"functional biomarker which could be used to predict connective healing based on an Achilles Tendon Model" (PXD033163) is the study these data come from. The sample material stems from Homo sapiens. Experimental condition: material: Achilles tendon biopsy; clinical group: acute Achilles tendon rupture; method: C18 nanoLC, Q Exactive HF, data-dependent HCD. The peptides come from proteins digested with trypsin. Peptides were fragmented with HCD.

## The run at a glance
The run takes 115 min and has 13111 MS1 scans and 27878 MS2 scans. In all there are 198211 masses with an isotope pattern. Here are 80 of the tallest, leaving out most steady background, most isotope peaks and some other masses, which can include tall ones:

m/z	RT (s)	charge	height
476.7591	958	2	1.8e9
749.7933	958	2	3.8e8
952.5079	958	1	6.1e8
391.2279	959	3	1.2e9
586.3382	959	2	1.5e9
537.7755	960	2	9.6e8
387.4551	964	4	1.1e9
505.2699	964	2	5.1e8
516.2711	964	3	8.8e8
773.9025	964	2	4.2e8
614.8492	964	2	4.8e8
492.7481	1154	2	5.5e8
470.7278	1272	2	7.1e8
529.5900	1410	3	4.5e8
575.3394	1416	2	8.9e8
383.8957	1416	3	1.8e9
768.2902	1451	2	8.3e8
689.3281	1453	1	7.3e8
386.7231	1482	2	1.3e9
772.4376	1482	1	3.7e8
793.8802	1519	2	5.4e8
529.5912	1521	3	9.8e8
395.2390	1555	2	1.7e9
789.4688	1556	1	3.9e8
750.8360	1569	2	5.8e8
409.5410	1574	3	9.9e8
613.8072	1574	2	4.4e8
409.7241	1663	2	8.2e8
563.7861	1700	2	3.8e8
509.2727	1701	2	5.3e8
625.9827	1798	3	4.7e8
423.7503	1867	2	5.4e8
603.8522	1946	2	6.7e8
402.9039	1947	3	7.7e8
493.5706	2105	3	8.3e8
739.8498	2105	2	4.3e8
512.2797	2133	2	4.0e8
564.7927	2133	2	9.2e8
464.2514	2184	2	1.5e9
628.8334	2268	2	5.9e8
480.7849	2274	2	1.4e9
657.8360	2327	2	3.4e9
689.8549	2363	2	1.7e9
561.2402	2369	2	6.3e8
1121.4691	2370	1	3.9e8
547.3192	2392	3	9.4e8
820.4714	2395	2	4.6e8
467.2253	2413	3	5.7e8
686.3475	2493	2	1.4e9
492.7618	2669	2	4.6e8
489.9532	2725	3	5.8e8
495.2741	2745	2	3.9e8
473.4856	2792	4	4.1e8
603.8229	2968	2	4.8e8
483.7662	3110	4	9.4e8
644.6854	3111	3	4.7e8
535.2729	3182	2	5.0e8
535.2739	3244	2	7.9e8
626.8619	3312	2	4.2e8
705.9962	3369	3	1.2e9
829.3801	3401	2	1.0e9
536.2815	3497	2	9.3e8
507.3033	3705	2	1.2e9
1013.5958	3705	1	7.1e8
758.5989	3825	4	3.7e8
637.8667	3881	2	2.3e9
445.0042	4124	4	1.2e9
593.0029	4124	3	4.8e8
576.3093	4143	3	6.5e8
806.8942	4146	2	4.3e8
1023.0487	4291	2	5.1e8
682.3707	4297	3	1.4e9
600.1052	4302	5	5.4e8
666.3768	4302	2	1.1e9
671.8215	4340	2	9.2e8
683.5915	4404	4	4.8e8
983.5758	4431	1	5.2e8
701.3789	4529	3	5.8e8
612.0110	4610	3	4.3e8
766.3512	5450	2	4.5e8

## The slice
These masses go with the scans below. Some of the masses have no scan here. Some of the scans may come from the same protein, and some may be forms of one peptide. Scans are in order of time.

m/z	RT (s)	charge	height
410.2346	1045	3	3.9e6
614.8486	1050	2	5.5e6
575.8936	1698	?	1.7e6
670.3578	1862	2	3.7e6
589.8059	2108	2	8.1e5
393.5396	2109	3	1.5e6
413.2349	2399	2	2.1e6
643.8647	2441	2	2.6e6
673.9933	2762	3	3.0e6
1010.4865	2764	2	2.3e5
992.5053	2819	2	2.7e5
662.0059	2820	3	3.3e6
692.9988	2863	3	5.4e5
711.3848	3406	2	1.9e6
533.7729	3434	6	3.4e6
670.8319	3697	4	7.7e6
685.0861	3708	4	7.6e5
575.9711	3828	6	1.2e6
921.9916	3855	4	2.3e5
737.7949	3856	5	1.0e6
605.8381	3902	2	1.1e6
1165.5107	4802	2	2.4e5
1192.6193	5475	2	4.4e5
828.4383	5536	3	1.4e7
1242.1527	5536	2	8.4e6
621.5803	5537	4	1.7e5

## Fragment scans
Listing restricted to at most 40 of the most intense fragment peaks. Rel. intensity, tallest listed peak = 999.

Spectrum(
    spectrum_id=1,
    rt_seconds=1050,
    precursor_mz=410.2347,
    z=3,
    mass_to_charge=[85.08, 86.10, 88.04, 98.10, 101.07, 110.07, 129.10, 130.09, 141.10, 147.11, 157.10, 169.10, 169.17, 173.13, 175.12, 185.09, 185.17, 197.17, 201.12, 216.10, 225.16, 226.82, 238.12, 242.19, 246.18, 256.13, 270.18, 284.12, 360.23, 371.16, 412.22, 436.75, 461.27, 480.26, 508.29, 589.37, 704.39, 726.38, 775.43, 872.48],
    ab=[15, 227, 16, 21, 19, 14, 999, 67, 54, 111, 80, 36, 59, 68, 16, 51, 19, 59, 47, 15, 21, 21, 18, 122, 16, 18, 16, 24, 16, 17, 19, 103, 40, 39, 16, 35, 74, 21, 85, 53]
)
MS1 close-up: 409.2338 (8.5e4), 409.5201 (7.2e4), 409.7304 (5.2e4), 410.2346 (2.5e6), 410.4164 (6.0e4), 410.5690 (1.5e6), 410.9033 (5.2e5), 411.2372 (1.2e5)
Fragment annotation: 147.11: y_1 +K; 246.18: y_2 +V; 360.23: y_3 +N; 461.27: y_4 +T; 589.37: y_5 +K; 704.39: y_6 +D; 775.43: y_7 +A; 872.48: y_8 +P; 436.75: y_8++; 480.26: y_9++ +S; 157.10: b_1 +[+57.0215]-V; 270.18: b_2 +L; 130.09: y_1-NH3; 129.10: a_1; 242.19: a_2; 141.10: int PA-CO; 169.10: int PA; 173.13: int LS-CO; 185.09: int SP; 201.12: int LS; 216.10: int TN; 238.12: int SPA-H2O; 256.13: int SPA; 284.12: int PAD; 371.16: int SPAD; 412.22: int PADK; 86.10: imm. L/I; 88.04: imm. D
Best candidate: [+57.0215]-VLSPADKTNVK
Certainty: 90%
From: Hemoglobin subunit alpha (HBA1, P69905) (or a close relative)

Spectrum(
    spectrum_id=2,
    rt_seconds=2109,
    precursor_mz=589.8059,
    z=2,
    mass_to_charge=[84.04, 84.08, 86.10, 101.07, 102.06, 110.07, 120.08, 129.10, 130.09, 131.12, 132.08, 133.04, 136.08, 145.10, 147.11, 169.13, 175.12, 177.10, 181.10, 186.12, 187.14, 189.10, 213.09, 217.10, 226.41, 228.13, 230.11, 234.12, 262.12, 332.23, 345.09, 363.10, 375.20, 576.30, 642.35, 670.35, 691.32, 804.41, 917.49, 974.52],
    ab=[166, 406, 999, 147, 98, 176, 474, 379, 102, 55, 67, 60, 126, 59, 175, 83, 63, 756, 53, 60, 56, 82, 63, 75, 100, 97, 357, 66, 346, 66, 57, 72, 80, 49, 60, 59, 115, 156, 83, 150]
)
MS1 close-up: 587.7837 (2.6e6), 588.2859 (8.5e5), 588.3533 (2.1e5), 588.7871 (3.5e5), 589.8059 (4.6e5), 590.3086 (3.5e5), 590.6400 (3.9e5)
Fragment annotation: 147.11: y_1 +K; 332.23: y_3 +GK; 576.30: y_5 +ED; 691.32: y_6 +D; 804.41: y_7 +L; 917.49: y_8 +L; 974.52: y_9 +G; 262.12: b_2 +[+57.0215]-FG; 375.20: b_3 +L; 129.10: y_1-H2O; 130.09: y_1-NH3; 177.10: a_1; 234.12: a_2; 186.12: int GK; 84.04: imm. E-H2O; 84.08: imm. K-NH3; 86.10: imm. L/I; 102.06: imm. E; 120.08: imm. F
Best candidate: [+57.0215]-FGLLDEDGKK
Certainty: 85%
From: Complement C4-B (C4B, P0C0L5) (or a close relative)

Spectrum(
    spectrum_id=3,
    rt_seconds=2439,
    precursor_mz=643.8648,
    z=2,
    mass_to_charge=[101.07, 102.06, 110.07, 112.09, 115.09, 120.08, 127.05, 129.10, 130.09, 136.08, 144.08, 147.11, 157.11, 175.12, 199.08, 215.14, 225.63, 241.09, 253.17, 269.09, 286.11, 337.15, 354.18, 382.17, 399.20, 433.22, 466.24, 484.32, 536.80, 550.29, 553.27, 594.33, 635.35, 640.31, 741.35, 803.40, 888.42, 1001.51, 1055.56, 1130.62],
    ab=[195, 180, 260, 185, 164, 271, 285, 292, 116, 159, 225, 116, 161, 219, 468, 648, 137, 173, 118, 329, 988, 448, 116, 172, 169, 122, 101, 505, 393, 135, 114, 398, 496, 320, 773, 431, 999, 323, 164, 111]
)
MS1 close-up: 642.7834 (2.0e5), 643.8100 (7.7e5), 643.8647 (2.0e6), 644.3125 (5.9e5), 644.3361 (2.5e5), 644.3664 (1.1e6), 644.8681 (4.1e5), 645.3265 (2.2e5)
Fragment annotation: 215.14: y_2 +PV; 484.32: y_4 +LR; 1130.62: y_9; 433.22: b_3 +RFE; 803.40: b_6 +QLE; 536.80: b_8++ +LR; 1055.56: b_8-NH3; 635.35: prec-NH3++; 101.07: imm. Q; 102.06: imm. E; 112.09: imm. R-NH3; 120.08: imm. F
Best candidate: RFEQLELRPV
Certainty: 75%
From: Complement C4-B (C4B, P0C0L5) (or a close relative), if the peptide is right

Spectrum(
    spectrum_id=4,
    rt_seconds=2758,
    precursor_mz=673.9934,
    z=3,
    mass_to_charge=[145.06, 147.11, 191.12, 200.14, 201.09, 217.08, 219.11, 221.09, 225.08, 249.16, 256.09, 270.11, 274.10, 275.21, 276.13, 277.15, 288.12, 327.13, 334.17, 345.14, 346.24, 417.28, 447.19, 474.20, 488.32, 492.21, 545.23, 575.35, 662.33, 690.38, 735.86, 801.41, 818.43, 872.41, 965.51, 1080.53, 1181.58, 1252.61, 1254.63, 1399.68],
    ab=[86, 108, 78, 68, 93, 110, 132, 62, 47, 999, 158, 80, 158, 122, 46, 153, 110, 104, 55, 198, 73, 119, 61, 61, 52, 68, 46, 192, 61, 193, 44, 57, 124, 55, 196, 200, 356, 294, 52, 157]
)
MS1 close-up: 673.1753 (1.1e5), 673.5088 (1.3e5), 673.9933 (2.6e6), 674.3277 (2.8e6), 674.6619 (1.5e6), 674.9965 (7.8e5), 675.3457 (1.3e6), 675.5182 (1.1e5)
Fragment annotation: 147.11: y_1 +K; 275.21: y_2 +K; 346.24: y_3 +A; 417.28: y_4 +A; 488.32: y_5 +A; 575.35: y_6 +S; 690.38: y_7 +D; 818.43: y_8 +Q; 965.51: y_9 +F; 1080.53: y_10 +D; 1181.58: y_11 +T; 1252.61: y_12 +A; 1399.68: y_13 +F; 735.86: y_14++ +A; 872.41: y_17++ +GSE; 277.15: b_2 +LY; 334.17: b_3 +G; 801.41: y_8-NH3; 249.16: a_2; 145.06: int GS; 191.12: int AF-CO; 200.14: int AK; 201.09: int EA; 217.08: int SE; 219.11: int AF; 221.09: int YG; 256.09: int GSE-H2O; 270.11: int SEA-H2O; 274.10: int GSE; 276.13: int FQ; 288.12: int SEA; 345.14: int GSEA; 492.21: int TDFQ
Best candidate: LYGSEAFATDFQDSAAAKK
Certainty: 99%
From: Alpha-1-antichymotrypsin (SERPINA3, P01011)

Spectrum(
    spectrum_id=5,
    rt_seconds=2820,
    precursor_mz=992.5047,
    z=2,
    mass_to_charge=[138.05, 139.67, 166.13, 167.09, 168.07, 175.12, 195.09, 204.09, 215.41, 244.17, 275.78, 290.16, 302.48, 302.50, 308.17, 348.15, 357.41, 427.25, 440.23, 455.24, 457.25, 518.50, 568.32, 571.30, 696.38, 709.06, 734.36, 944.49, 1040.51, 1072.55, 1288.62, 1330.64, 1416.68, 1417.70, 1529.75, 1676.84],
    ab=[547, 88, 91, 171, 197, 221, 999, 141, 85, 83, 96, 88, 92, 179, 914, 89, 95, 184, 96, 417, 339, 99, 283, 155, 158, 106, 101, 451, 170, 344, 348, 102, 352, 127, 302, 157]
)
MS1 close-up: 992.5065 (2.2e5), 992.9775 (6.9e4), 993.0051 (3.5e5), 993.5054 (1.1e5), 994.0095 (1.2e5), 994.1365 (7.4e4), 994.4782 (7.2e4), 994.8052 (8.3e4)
Fragment annotation: 175.12: y_1 +R; 457.25: y_4 +PGQ; 571.30: y_5 +N; 734.36: y_6 +Y; 944.49: y_8 +PI; 1072.55: y_9 +Q; 1288.62: y_11 +TD; 1416.68: y_12 +Q; 1676.84: y_14 +FL; 195.09: b_2 +GH; 308.17: b_3 +L; 455.24: b_4 +F; 568.32: b_5 +L; 696.38: b_6 +Q; 1040.51: b_9 +TDQ; 440.23: y_4-NH3; 290.16: b_3-H2O; 167.09: a_2; 427.25: a_4
Best candidate: GHLFLQTDQPIYNPGQR
Certainty: 99%
From: Complement C4-B (C4B, P0C0L5) (or a close relative)

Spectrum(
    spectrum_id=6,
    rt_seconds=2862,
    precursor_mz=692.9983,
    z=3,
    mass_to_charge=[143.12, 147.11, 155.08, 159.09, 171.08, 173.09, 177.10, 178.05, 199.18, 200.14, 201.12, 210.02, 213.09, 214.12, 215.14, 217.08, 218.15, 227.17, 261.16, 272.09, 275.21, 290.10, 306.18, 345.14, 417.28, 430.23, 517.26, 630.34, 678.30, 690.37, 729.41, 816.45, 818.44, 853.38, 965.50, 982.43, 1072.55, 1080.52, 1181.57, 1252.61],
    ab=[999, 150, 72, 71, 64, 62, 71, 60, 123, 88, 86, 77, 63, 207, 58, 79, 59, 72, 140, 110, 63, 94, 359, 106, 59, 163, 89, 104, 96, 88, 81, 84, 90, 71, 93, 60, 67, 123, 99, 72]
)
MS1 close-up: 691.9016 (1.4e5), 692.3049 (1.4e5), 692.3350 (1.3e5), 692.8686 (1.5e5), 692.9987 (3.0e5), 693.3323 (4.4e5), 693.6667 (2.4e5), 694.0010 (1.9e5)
Relative to scan 4, this peptide measures about 57.01 Da heavier. Shared peaks include scan 4's y_2, y_4, y_7, y_8, y_9, y_10, y_11 and y_12.
Fragment annotation: 147.11: y_1 +K; 275.21: y_2 +K; 417.28: y_4 +AA; 690.37: y_7 +DSA; 818.44: y_8 +Q; 965.50: y_9 +F; 1080.52: y_10 +D; 1181.57: y_11 +T; 1252.61: y_12 +A; 678.30: b_6; 143.12: a_1; 306.18: a_2; 155.08: int AT-H2O; 173.09: int AT; 200.14: int AK; 214.12: int AAA; 217.08: int SE; 345.14: int GSEA
Best candidate: [+57.0215]-LYGSEAFATDFQDSAAAKK
Certainty: 70%
From: Alpha-1-antichymotrypsin (SERPINA3, P01011), if the peptide is right

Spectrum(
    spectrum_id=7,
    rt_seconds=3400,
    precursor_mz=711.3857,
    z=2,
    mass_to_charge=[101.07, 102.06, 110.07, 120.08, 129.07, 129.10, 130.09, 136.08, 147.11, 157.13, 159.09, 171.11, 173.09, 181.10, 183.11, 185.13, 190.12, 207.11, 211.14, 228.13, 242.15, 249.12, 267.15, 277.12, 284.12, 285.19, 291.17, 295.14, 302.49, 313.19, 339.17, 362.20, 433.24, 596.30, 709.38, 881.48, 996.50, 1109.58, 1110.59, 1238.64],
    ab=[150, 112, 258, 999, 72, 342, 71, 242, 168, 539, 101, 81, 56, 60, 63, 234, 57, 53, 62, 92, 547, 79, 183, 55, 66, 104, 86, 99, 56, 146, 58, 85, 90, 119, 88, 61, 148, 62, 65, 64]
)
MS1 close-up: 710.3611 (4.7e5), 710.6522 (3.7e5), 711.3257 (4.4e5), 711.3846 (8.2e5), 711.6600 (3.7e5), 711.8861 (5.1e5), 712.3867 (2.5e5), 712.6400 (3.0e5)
Fragment annotation: 147.11: y_1 +K; 291.17: y_3 +GS; 362.20: y_4 +A; 433.24: y_5 +A; 596.30: y_6 +Y; 709.38: y_7 +L; 881.48: y_9 +TA; 996.50: y_10 +D; 1109.58: y_11 +L; 185.13: b_2 +AL; 242.15: b_3 +G; 313.19: b_4 +A; 129.10: y_1-H2O; 130.09: y_1-NH3; 157.13: a_2; 285.19: a_4; 101.07: int GA-CO; 129.07: int GA; 171.11: int LG; 173.09: int TA; 136.08: imm. Y; 1110.59: y_11 iso1
Best candidate: ALGALDTALYAAGSK
Certainty: 99%
From: Complement C4-B (C4B, P0C0L5) (or a close relative)

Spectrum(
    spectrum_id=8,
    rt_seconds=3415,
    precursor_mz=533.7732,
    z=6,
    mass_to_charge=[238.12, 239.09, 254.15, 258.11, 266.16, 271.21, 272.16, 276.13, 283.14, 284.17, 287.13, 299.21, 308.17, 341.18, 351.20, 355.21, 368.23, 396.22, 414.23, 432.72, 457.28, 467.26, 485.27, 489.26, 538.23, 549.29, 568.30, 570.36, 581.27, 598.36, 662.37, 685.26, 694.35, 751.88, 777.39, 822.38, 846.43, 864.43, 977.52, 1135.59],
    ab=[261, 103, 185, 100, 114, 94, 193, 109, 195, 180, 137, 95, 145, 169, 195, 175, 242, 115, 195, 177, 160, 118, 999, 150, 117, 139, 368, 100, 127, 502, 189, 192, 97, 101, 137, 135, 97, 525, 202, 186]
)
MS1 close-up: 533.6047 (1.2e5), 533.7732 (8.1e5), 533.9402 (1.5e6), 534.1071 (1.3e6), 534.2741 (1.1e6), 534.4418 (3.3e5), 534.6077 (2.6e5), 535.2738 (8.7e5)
Fragment annotation: 284.17: y_2 +HK; 355.21: y_3 +A; 549.29: y_4 +H[+57.0215]; 662.37: y_5 +L; 777.39: y_6 +D; 864.43: y_7 +S; 432.72: y_7++; 977.52: y_8 +L; 489.26: y_8++; 1135.59: y_10 +SA; 568.30: y_10++; 299.21: b_3 +KVA; 414.23: b_4 +D; 485.27: b_5 +A; 598.36: b_6 +L; 266.16: y_2-H2O; 846.43: y_7-H2O; 396.22: b_4-H2O; 467.26: b_5-H2O; 751.88: b_15-H2O++; 271.21: a_3; 457.28: a_5; 570.36: a_6; 254.15: int ALS-H2O; 258.11: int ADA; 272.16: int ALS; 283.14: int PNA; 287.13: int TNA; 308.17: int LH[+57.0215]
Best candidate: KVADALTNAVAHVDDM[+15.9949]PNALSALSDLH[+57.0215]AHK
Certainty: 25%
Other candidates: KVADALTNAVAHVDDMP[+15.9949]NALSALSDLH[+57.0215]AHK (prob. 10%)
The fragments leave the site open.
From: Hemoglobin subunit alpha (HBA1, P69905) (or a close relative), if the peptide is right

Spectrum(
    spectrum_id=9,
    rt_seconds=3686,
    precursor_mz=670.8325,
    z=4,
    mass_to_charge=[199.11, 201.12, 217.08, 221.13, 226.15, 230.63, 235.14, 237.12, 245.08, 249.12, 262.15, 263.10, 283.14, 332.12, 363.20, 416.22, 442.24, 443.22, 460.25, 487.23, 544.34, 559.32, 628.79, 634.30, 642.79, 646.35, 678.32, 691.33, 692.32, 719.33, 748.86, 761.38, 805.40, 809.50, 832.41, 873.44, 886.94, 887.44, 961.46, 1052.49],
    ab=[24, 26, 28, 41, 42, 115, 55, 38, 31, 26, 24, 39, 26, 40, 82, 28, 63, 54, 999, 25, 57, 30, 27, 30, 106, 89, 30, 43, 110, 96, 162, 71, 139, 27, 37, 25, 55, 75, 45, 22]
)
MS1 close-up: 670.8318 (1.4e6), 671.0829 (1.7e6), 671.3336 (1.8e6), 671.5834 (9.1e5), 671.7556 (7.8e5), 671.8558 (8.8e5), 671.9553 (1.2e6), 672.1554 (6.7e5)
Fragment annotation: 262.15: y_2 +SR; 363.20: y_3 +T; 460.25: y_4 +P; 230.63: y_4++; 559.32: y_5 +V; 646.35: y_6 +S; 761.38: y_7 +D; 487.23: b_4; 634.30: b_5 +F; 642.79: b_11++; 692.32: b_12++ +V; 748.86: b_13++ +L; 805.40: b_14++ +L; 886.94: b_15++ +Y; 442.24: y_4-H2O; 443.22: y_4-NH3; 1052.49: b_18-H2O++; 235.14: a_2; 199.11: int PT; 263.10: int FD; 887.44: b_15++ iso1
Best candidate: YVSHFETEGPHVLLYFDSVPTSR
Certainty: 99%
From: Complement C4-B (C4B, P0C0L5) (or a close relative)

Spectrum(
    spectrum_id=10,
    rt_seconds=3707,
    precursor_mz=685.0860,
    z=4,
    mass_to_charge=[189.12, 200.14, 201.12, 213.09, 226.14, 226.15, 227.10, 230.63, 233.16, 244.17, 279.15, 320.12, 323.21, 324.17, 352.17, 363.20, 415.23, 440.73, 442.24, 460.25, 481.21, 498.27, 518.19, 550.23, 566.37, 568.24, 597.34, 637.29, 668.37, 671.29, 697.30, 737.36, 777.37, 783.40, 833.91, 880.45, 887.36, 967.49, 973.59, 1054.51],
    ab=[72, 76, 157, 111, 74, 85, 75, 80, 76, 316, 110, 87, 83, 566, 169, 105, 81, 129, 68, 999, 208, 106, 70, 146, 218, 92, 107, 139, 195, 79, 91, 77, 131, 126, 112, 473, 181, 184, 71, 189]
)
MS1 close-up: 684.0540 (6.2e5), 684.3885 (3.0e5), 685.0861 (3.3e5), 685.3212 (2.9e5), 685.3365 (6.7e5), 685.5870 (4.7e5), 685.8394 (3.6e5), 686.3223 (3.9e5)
Fragment annotation: 363.20: y_3 +TSR; 460.25: y_4 +P; 230.63: y_4++; 671.29: b_11++; 777.37: b_13++ +VL; 833.91: b_14++ +L; 442.24: y_4-H2O
Best candidate: [+57.0215]-YVSHFETEGPHVLLYFDSVPTSR
Certainty: 20%
Other candidates: YVSHFETEGPH[+57.0215]VLLYFDSVPTSR (prob. 10%); YVSH[+57.0215]FETEGPHVLLYFDSVPTSR (prob. 10%)
The fragments leave the site open.
From: Complement C4-B (C4B, P0C0L5) (or a close relative), if the peptide is right

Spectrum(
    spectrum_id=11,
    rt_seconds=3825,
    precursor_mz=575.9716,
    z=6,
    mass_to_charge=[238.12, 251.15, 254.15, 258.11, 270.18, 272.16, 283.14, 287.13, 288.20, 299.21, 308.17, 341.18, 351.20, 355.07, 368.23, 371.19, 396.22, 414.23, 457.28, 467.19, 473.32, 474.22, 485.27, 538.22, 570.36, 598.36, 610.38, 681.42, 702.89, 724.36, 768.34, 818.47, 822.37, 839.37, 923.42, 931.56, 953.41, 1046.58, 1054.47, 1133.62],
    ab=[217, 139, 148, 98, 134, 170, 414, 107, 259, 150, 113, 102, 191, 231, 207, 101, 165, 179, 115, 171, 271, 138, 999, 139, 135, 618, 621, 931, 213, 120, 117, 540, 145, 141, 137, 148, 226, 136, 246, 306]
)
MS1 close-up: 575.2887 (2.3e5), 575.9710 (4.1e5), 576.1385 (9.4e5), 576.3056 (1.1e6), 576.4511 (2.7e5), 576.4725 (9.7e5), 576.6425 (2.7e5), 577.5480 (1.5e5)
Fragment annotation: 288.20: y_2 +LR; 473.32: y_3 +K[+57.0215]; 610.38: y_4 +H; 681.42: y_5 +A; 818.47: y_6 +H; 931.56: y_7 +L; 1046.58: y_8 +D; 1133.62: y_9 +S; 702.89: y_12++ +SAL; 299.21: b_3 +KVA; 414.23: b_4 +D; 485.27: b_5 +A; 598.36: b_6 +L; 396.22: b_4-H2O; 457.28: a_5; 570.36: a_6; 251.15: int LH; 254.15: int ALS-H2O; 258.11: int ADA; 272.16: int ALS; 283.14: int PNA; 287.13: int TNA; 308.17: int VAH; 371.19: int ADAL; 467.19: int HVDD
Best candidate: KVADALTNAVAHVDDMPNALSALSDLHAHK[+57.0215]LR
Certainty: 30%
Other candidates: KVADALTNAVAHVDDMPNALSALSDLHAH[+57.0215]KLR (prob. 5%)
The fragments leave the site open.
From: Hemoglobin subunit alpha (HBA1, P69905) (or a close relative), if the peptide is right

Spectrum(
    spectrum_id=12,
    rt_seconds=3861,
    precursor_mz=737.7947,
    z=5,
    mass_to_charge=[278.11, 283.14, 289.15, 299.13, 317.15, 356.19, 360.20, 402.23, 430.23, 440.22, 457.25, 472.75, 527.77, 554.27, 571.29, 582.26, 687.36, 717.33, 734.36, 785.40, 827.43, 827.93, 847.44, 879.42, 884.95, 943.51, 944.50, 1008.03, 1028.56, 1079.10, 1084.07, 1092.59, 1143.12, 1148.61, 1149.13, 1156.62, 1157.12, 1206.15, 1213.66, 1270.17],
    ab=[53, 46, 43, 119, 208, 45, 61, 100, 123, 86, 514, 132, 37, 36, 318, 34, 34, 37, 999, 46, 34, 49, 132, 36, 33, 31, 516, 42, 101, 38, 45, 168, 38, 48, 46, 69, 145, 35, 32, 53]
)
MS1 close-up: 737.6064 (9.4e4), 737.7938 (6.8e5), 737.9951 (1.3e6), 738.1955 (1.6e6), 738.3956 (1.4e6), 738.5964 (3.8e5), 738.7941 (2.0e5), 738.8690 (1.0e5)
Relative to scan 5, the neutral mass is about 1700.94 Da heavier. Recurring here: that scan's y_4, y_5, y_6 and y_8.
Fragment annotation: 360.20: y_3 +GQR; 457.25: y_4 +P; 571.29: y_5 +N; 734.36: y_6 +Y; 847.44: y_7 +I; 944.50: y_8 +P; 472.75: y_8++; 1148.61: y_19++; 317.15: b_3 +TTN; 430.23: b_4 +I; 440.22: y_4-NH3; 554.27: y_5-NH3; 717.33: y_6-NH3; 299.13: b_3-H2O; 289.15: a_3; 402.23: a_4; 278.11: int YN; 283.14: int PGQ; 356.19: int NIQ
Best candidate: TTNIQGINLLFSSRRGHLFLQTDQPIYNPGQR
Certainty: 90%
From: Complement C4-B (C4B, P0C0L5) (or a close relative)

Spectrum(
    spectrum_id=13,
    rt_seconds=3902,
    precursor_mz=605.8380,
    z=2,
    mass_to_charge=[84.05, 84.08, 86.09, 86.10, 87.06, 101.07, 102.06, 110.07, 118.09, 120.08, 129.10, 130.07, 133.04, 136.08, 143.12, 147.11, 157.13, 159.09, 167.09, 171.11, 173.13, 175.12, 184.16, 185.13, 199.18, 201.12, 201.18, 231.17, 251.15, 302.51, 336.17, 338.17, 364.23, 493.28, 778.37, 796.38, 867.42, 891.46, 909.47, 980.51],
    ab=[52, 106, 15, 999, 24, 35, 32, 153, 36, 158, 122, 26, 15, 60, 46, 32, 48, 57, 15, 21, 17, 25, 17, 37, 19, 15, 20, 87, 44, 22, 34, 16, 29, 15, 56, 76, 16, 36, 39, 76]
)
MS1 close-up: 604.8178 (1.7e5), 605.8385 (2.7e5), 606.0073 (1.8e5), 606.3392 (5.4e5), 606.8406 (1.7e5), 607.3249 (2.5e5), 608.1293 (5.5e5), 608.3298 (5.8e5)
Fragment annotation: 118.09: y_1 +V; 231.17: y_2 +L; 251.15: b_2 +LH; 364.23: b_3 +L; 493.28: b_4 +E; 796.38: b_7 +TDS; 909.47: b_8 +L; 980.51: b_9 +A; 778.37: b_7-H2O; 891.46: b_8-H2O; 157.13: int LA-CO; 173.13: int SL-CO; 185.13: int LA; 201.12: int SL; 84.05: imm. E-H2O; 86.10: imm. L/I; 102.06: imm. E; 110.07: imm. H
Best candidate: LHLETDSLALV
Certainty: 99%
From: Complement C4-B (C4B, P0C0L5) (or a close relative)

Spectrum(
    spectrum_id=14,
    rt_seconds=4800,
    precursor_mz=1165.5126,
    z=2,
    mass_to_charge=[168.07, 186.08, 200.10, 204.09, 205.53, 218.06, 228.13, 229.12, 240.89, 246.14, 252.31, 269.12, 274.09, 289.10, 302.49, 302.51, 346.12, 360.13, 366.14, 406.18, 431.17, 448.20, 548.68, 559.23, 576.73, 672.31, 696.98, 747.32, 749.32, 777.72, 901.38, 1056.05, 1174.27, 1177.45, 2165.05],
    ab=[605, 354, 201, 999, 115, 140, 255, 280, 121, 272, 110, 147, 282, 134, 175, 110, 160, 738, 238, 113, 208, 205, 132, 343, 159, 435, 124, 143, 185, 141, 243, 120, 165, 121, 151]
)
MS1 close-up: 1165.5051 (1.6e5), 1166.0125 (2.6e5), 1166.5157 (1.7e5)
Fragment annotation: 246.14: y_2 +QV; 406.18: y_3 +C[+57.0215]; 749.32: y_7; 200.10: b_2 +[+57.0215]-AA; 360.13: b_3 +C[+57.0215]; 431.17: b_4 +A; 559.23: b_5 +Q; 672.31: b_6 +L; 901.38: b_8 +ND; 228.13: y_2-H2O; 229.12: y_2-NH3; 346.12: int QGC[+57.0215]
Best candidate: [+57.0215]-AAC[+57.0215]AQLNDFLQEYGTQGC[+57.0215]QV
Certainty: 40%
From: Complement C4-B (C4B, P0C0L5) (or a close relative), if the peptide is right

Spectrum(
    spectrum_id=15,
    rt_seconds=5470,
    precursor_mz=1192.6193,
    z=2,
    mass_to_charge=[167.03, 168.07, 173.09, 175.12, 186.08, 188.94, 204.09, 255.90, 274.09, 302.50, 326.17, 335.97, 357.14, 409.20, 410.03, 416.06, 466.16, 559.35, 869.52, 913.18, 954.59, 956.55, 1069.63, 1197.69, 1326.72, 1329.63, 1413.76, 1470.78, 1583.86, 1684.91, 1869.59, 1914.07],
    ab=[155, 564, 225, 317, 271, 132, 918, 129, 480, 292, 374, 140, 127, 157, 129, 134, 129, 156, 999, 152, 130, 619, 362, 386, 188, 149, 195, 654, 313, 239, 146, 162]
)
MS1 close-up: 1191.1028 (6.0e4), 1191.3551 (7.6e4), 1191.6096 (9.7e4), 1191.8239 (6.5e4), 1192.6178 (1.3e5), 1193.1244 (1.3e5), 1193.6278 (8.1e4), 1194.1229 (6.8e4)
Fragment annotation: 175.12: y_1 +R; 559.35: y_5; 869.52: y_9; 956.55: y_10 +S; 1069.63: y_11 +L; 1197.69: y_13 +GA; 1326.72: y_14 +E; 1413.76: y_15 +S; 1470.78: y_16 +G; 1583.86: y_17 +L; 1684.91: y_18 +T; 173.09: b_2 +TA; 357.14: b_4-H2O; 326.17: int DPL
Best candidate: TASDPLDTLGSEGALSPGGVASLLR
Certainty: 99%
From: Complement C4-B (C4B, P0C0L5) (or a close relative)

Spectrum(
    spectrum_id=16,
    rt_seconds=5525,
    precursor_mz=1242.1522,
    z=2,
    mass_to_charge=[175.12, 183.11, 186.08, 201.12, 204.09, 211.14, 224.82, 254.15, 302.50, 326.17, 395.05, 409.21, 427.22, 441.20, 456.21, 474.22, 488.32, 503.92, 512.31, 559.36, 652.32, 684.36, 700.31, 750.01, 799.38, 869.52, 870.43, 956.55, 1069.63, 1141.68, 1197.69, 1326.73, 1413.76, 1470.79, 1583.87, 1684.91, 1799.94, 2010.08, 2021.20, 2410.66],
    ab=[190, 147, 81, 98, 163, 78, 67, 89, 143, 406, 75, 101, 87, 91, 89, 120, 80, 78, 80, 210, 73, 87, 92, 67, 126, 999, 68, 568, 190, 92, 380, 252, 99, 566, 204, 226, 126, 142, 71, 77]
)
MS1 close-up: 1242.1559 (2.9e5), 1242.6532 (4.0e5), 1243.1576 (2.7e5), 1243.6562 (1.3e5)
Compared with scan 15, the neutral mass is about 99.07 Da heavier. The peaks in common include that scan's y_10, y_11, y_13, y_14, y_15, y_16, y_17 and y_18.
Fragment annotation: 175.12: y_1 +R; 488.32: y_4 +SLL; 559.36: y_5 +A; 869.52: y_9; 956.55: y_10 +S; 1069.63: y_11 +L; 1197.69: y_13 +GA; 1326.73: y_14 +E; 1413.76: y_15 +S; 1470.79: y_16 +G; 1583.87: y_17 +L; 1684.91: y_18 +T; 1799.94: y_19 +D; 2010.08: y_21 +PL; 201.12: b_2 +VT; 474.22: b_5 +ASD; 684.36: b_7 +PL; 799.38: b_8 +D; 183.11: b_2-H2O; 254.15: b_3-H2O; 456.21: b_5-H2O; 211.14: int PL; 326.17: int DPL; 427.22: int PLDT; 441.20: int DPLD
Best candidate: VTASDPLDTLGSEGALSPGGVASLLR
Certainty: 99%
From: Complement C4-B (C4B, P0C0L5) (or a close relative)

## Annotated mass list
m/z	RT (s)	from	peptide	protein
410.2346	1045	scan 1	[+57.0215]-VLSPADKTNVK	HBA1 (or a close relative)
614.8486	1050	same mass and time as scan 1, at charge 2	[+57.0215]-VLSPADKTNVK	HBA1 (or a close relative)
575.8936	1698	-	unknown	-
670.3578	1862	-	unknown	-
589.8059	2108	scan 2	[+57.0215]-FGLLDEDGKK	C4B (or a close relative)
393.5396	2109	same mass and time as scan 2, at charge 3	[+57.0215]-FGLLDEDGKK	C4B (or a close relative)
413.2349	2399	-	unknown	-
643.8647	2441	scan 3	RFEQLELRPV (uncertain)	C4B (or a close relative), if the peptide is right
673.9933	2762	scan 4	LYGSEAFATDFQDSAAAKK	SERPINA3
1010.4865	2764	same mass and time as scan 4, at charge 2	LYGSEAFATDFQDSAAAKK	SERPINA3
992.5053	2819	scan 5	GHLFLQTDQPIYNPGQR	C4B (or a close relative)
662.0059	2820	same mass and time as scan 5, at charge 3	GHLFLQTDQPIYNPGQR	C4B (or a close relative)
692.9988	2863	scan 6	[+57.0215]-LYGSEAFATDFQDSAAAKK (uncertain)	SERPINA3, if the peptide is right
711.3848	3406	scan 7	ALGALDTALYAAGSK	C4B (or a close relative)
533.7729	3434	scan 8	KVADALTNAVAHVDDM[+15.9949]PNALSALSDLH[+57.0215]AHK (only a guess)	HBA1 (or a close relative), if the peptide is right
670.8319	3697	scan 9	YVSHFETEGPHVLLYFDSVPTSR	C4B (or a close relative)
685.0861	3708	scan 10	[+57.0215]-YVSHFETEGPHVLLYFDSVPTSR (only a guess)	C4B (or a close relative), if the peptide is right
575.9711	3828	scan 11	KVADALTNAVAHVDDMPNALSALSDLHAHK[+57.0215]LR (only a guess)	HBA1 (or a close relative), if the peptide is right
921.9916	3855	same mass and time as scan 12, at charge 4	TTNIQGINLLFSSRRGHLFLQTDQPIYNPGQR	C4B (or a close relative)
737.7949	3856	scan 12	TTNIQGINLLFSSRRGHLFLQTDQPIYNPGQR	C4B (or a close relative)
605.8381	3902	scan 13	LHLETDSLALV	C4B (or a close relative)
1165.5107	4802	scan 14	[+57.0215]-AAC[+57.0215]AQLNDFLQEYGTQGC[+57.0215]QV (only a guess)	C4B (or a close relative), if the peptide is right
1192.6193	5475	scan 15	TASDPLDTLGSEGALSPGGVASLLR	C4B (or a close relative)
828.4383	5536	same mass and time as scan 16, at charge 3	VTASDPLDTLGSEGALSPGGVASLLR	C4B (or a close relative)
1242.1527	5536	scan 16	VTASDPLDTLGSEGALSPGGVASLLR	C4B (or a close relative)
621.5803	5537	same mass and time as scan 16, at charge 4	VTASDPLDTLGSEGALSPGGVASLLR	C4B (or a close relative)

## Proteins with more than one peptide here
- Scans 2, 5, 7, 9, 12, 13, 15 and 16: 8 peptides of Complement C4-B (C4B, P0C0L5). These scans cover residues 124-155, 284-293, 589-614, 980-1005 and 1511-1533 of its 1744 residues. Each could also come from a close relative. Scans 3, 10 and 14 may belong here too.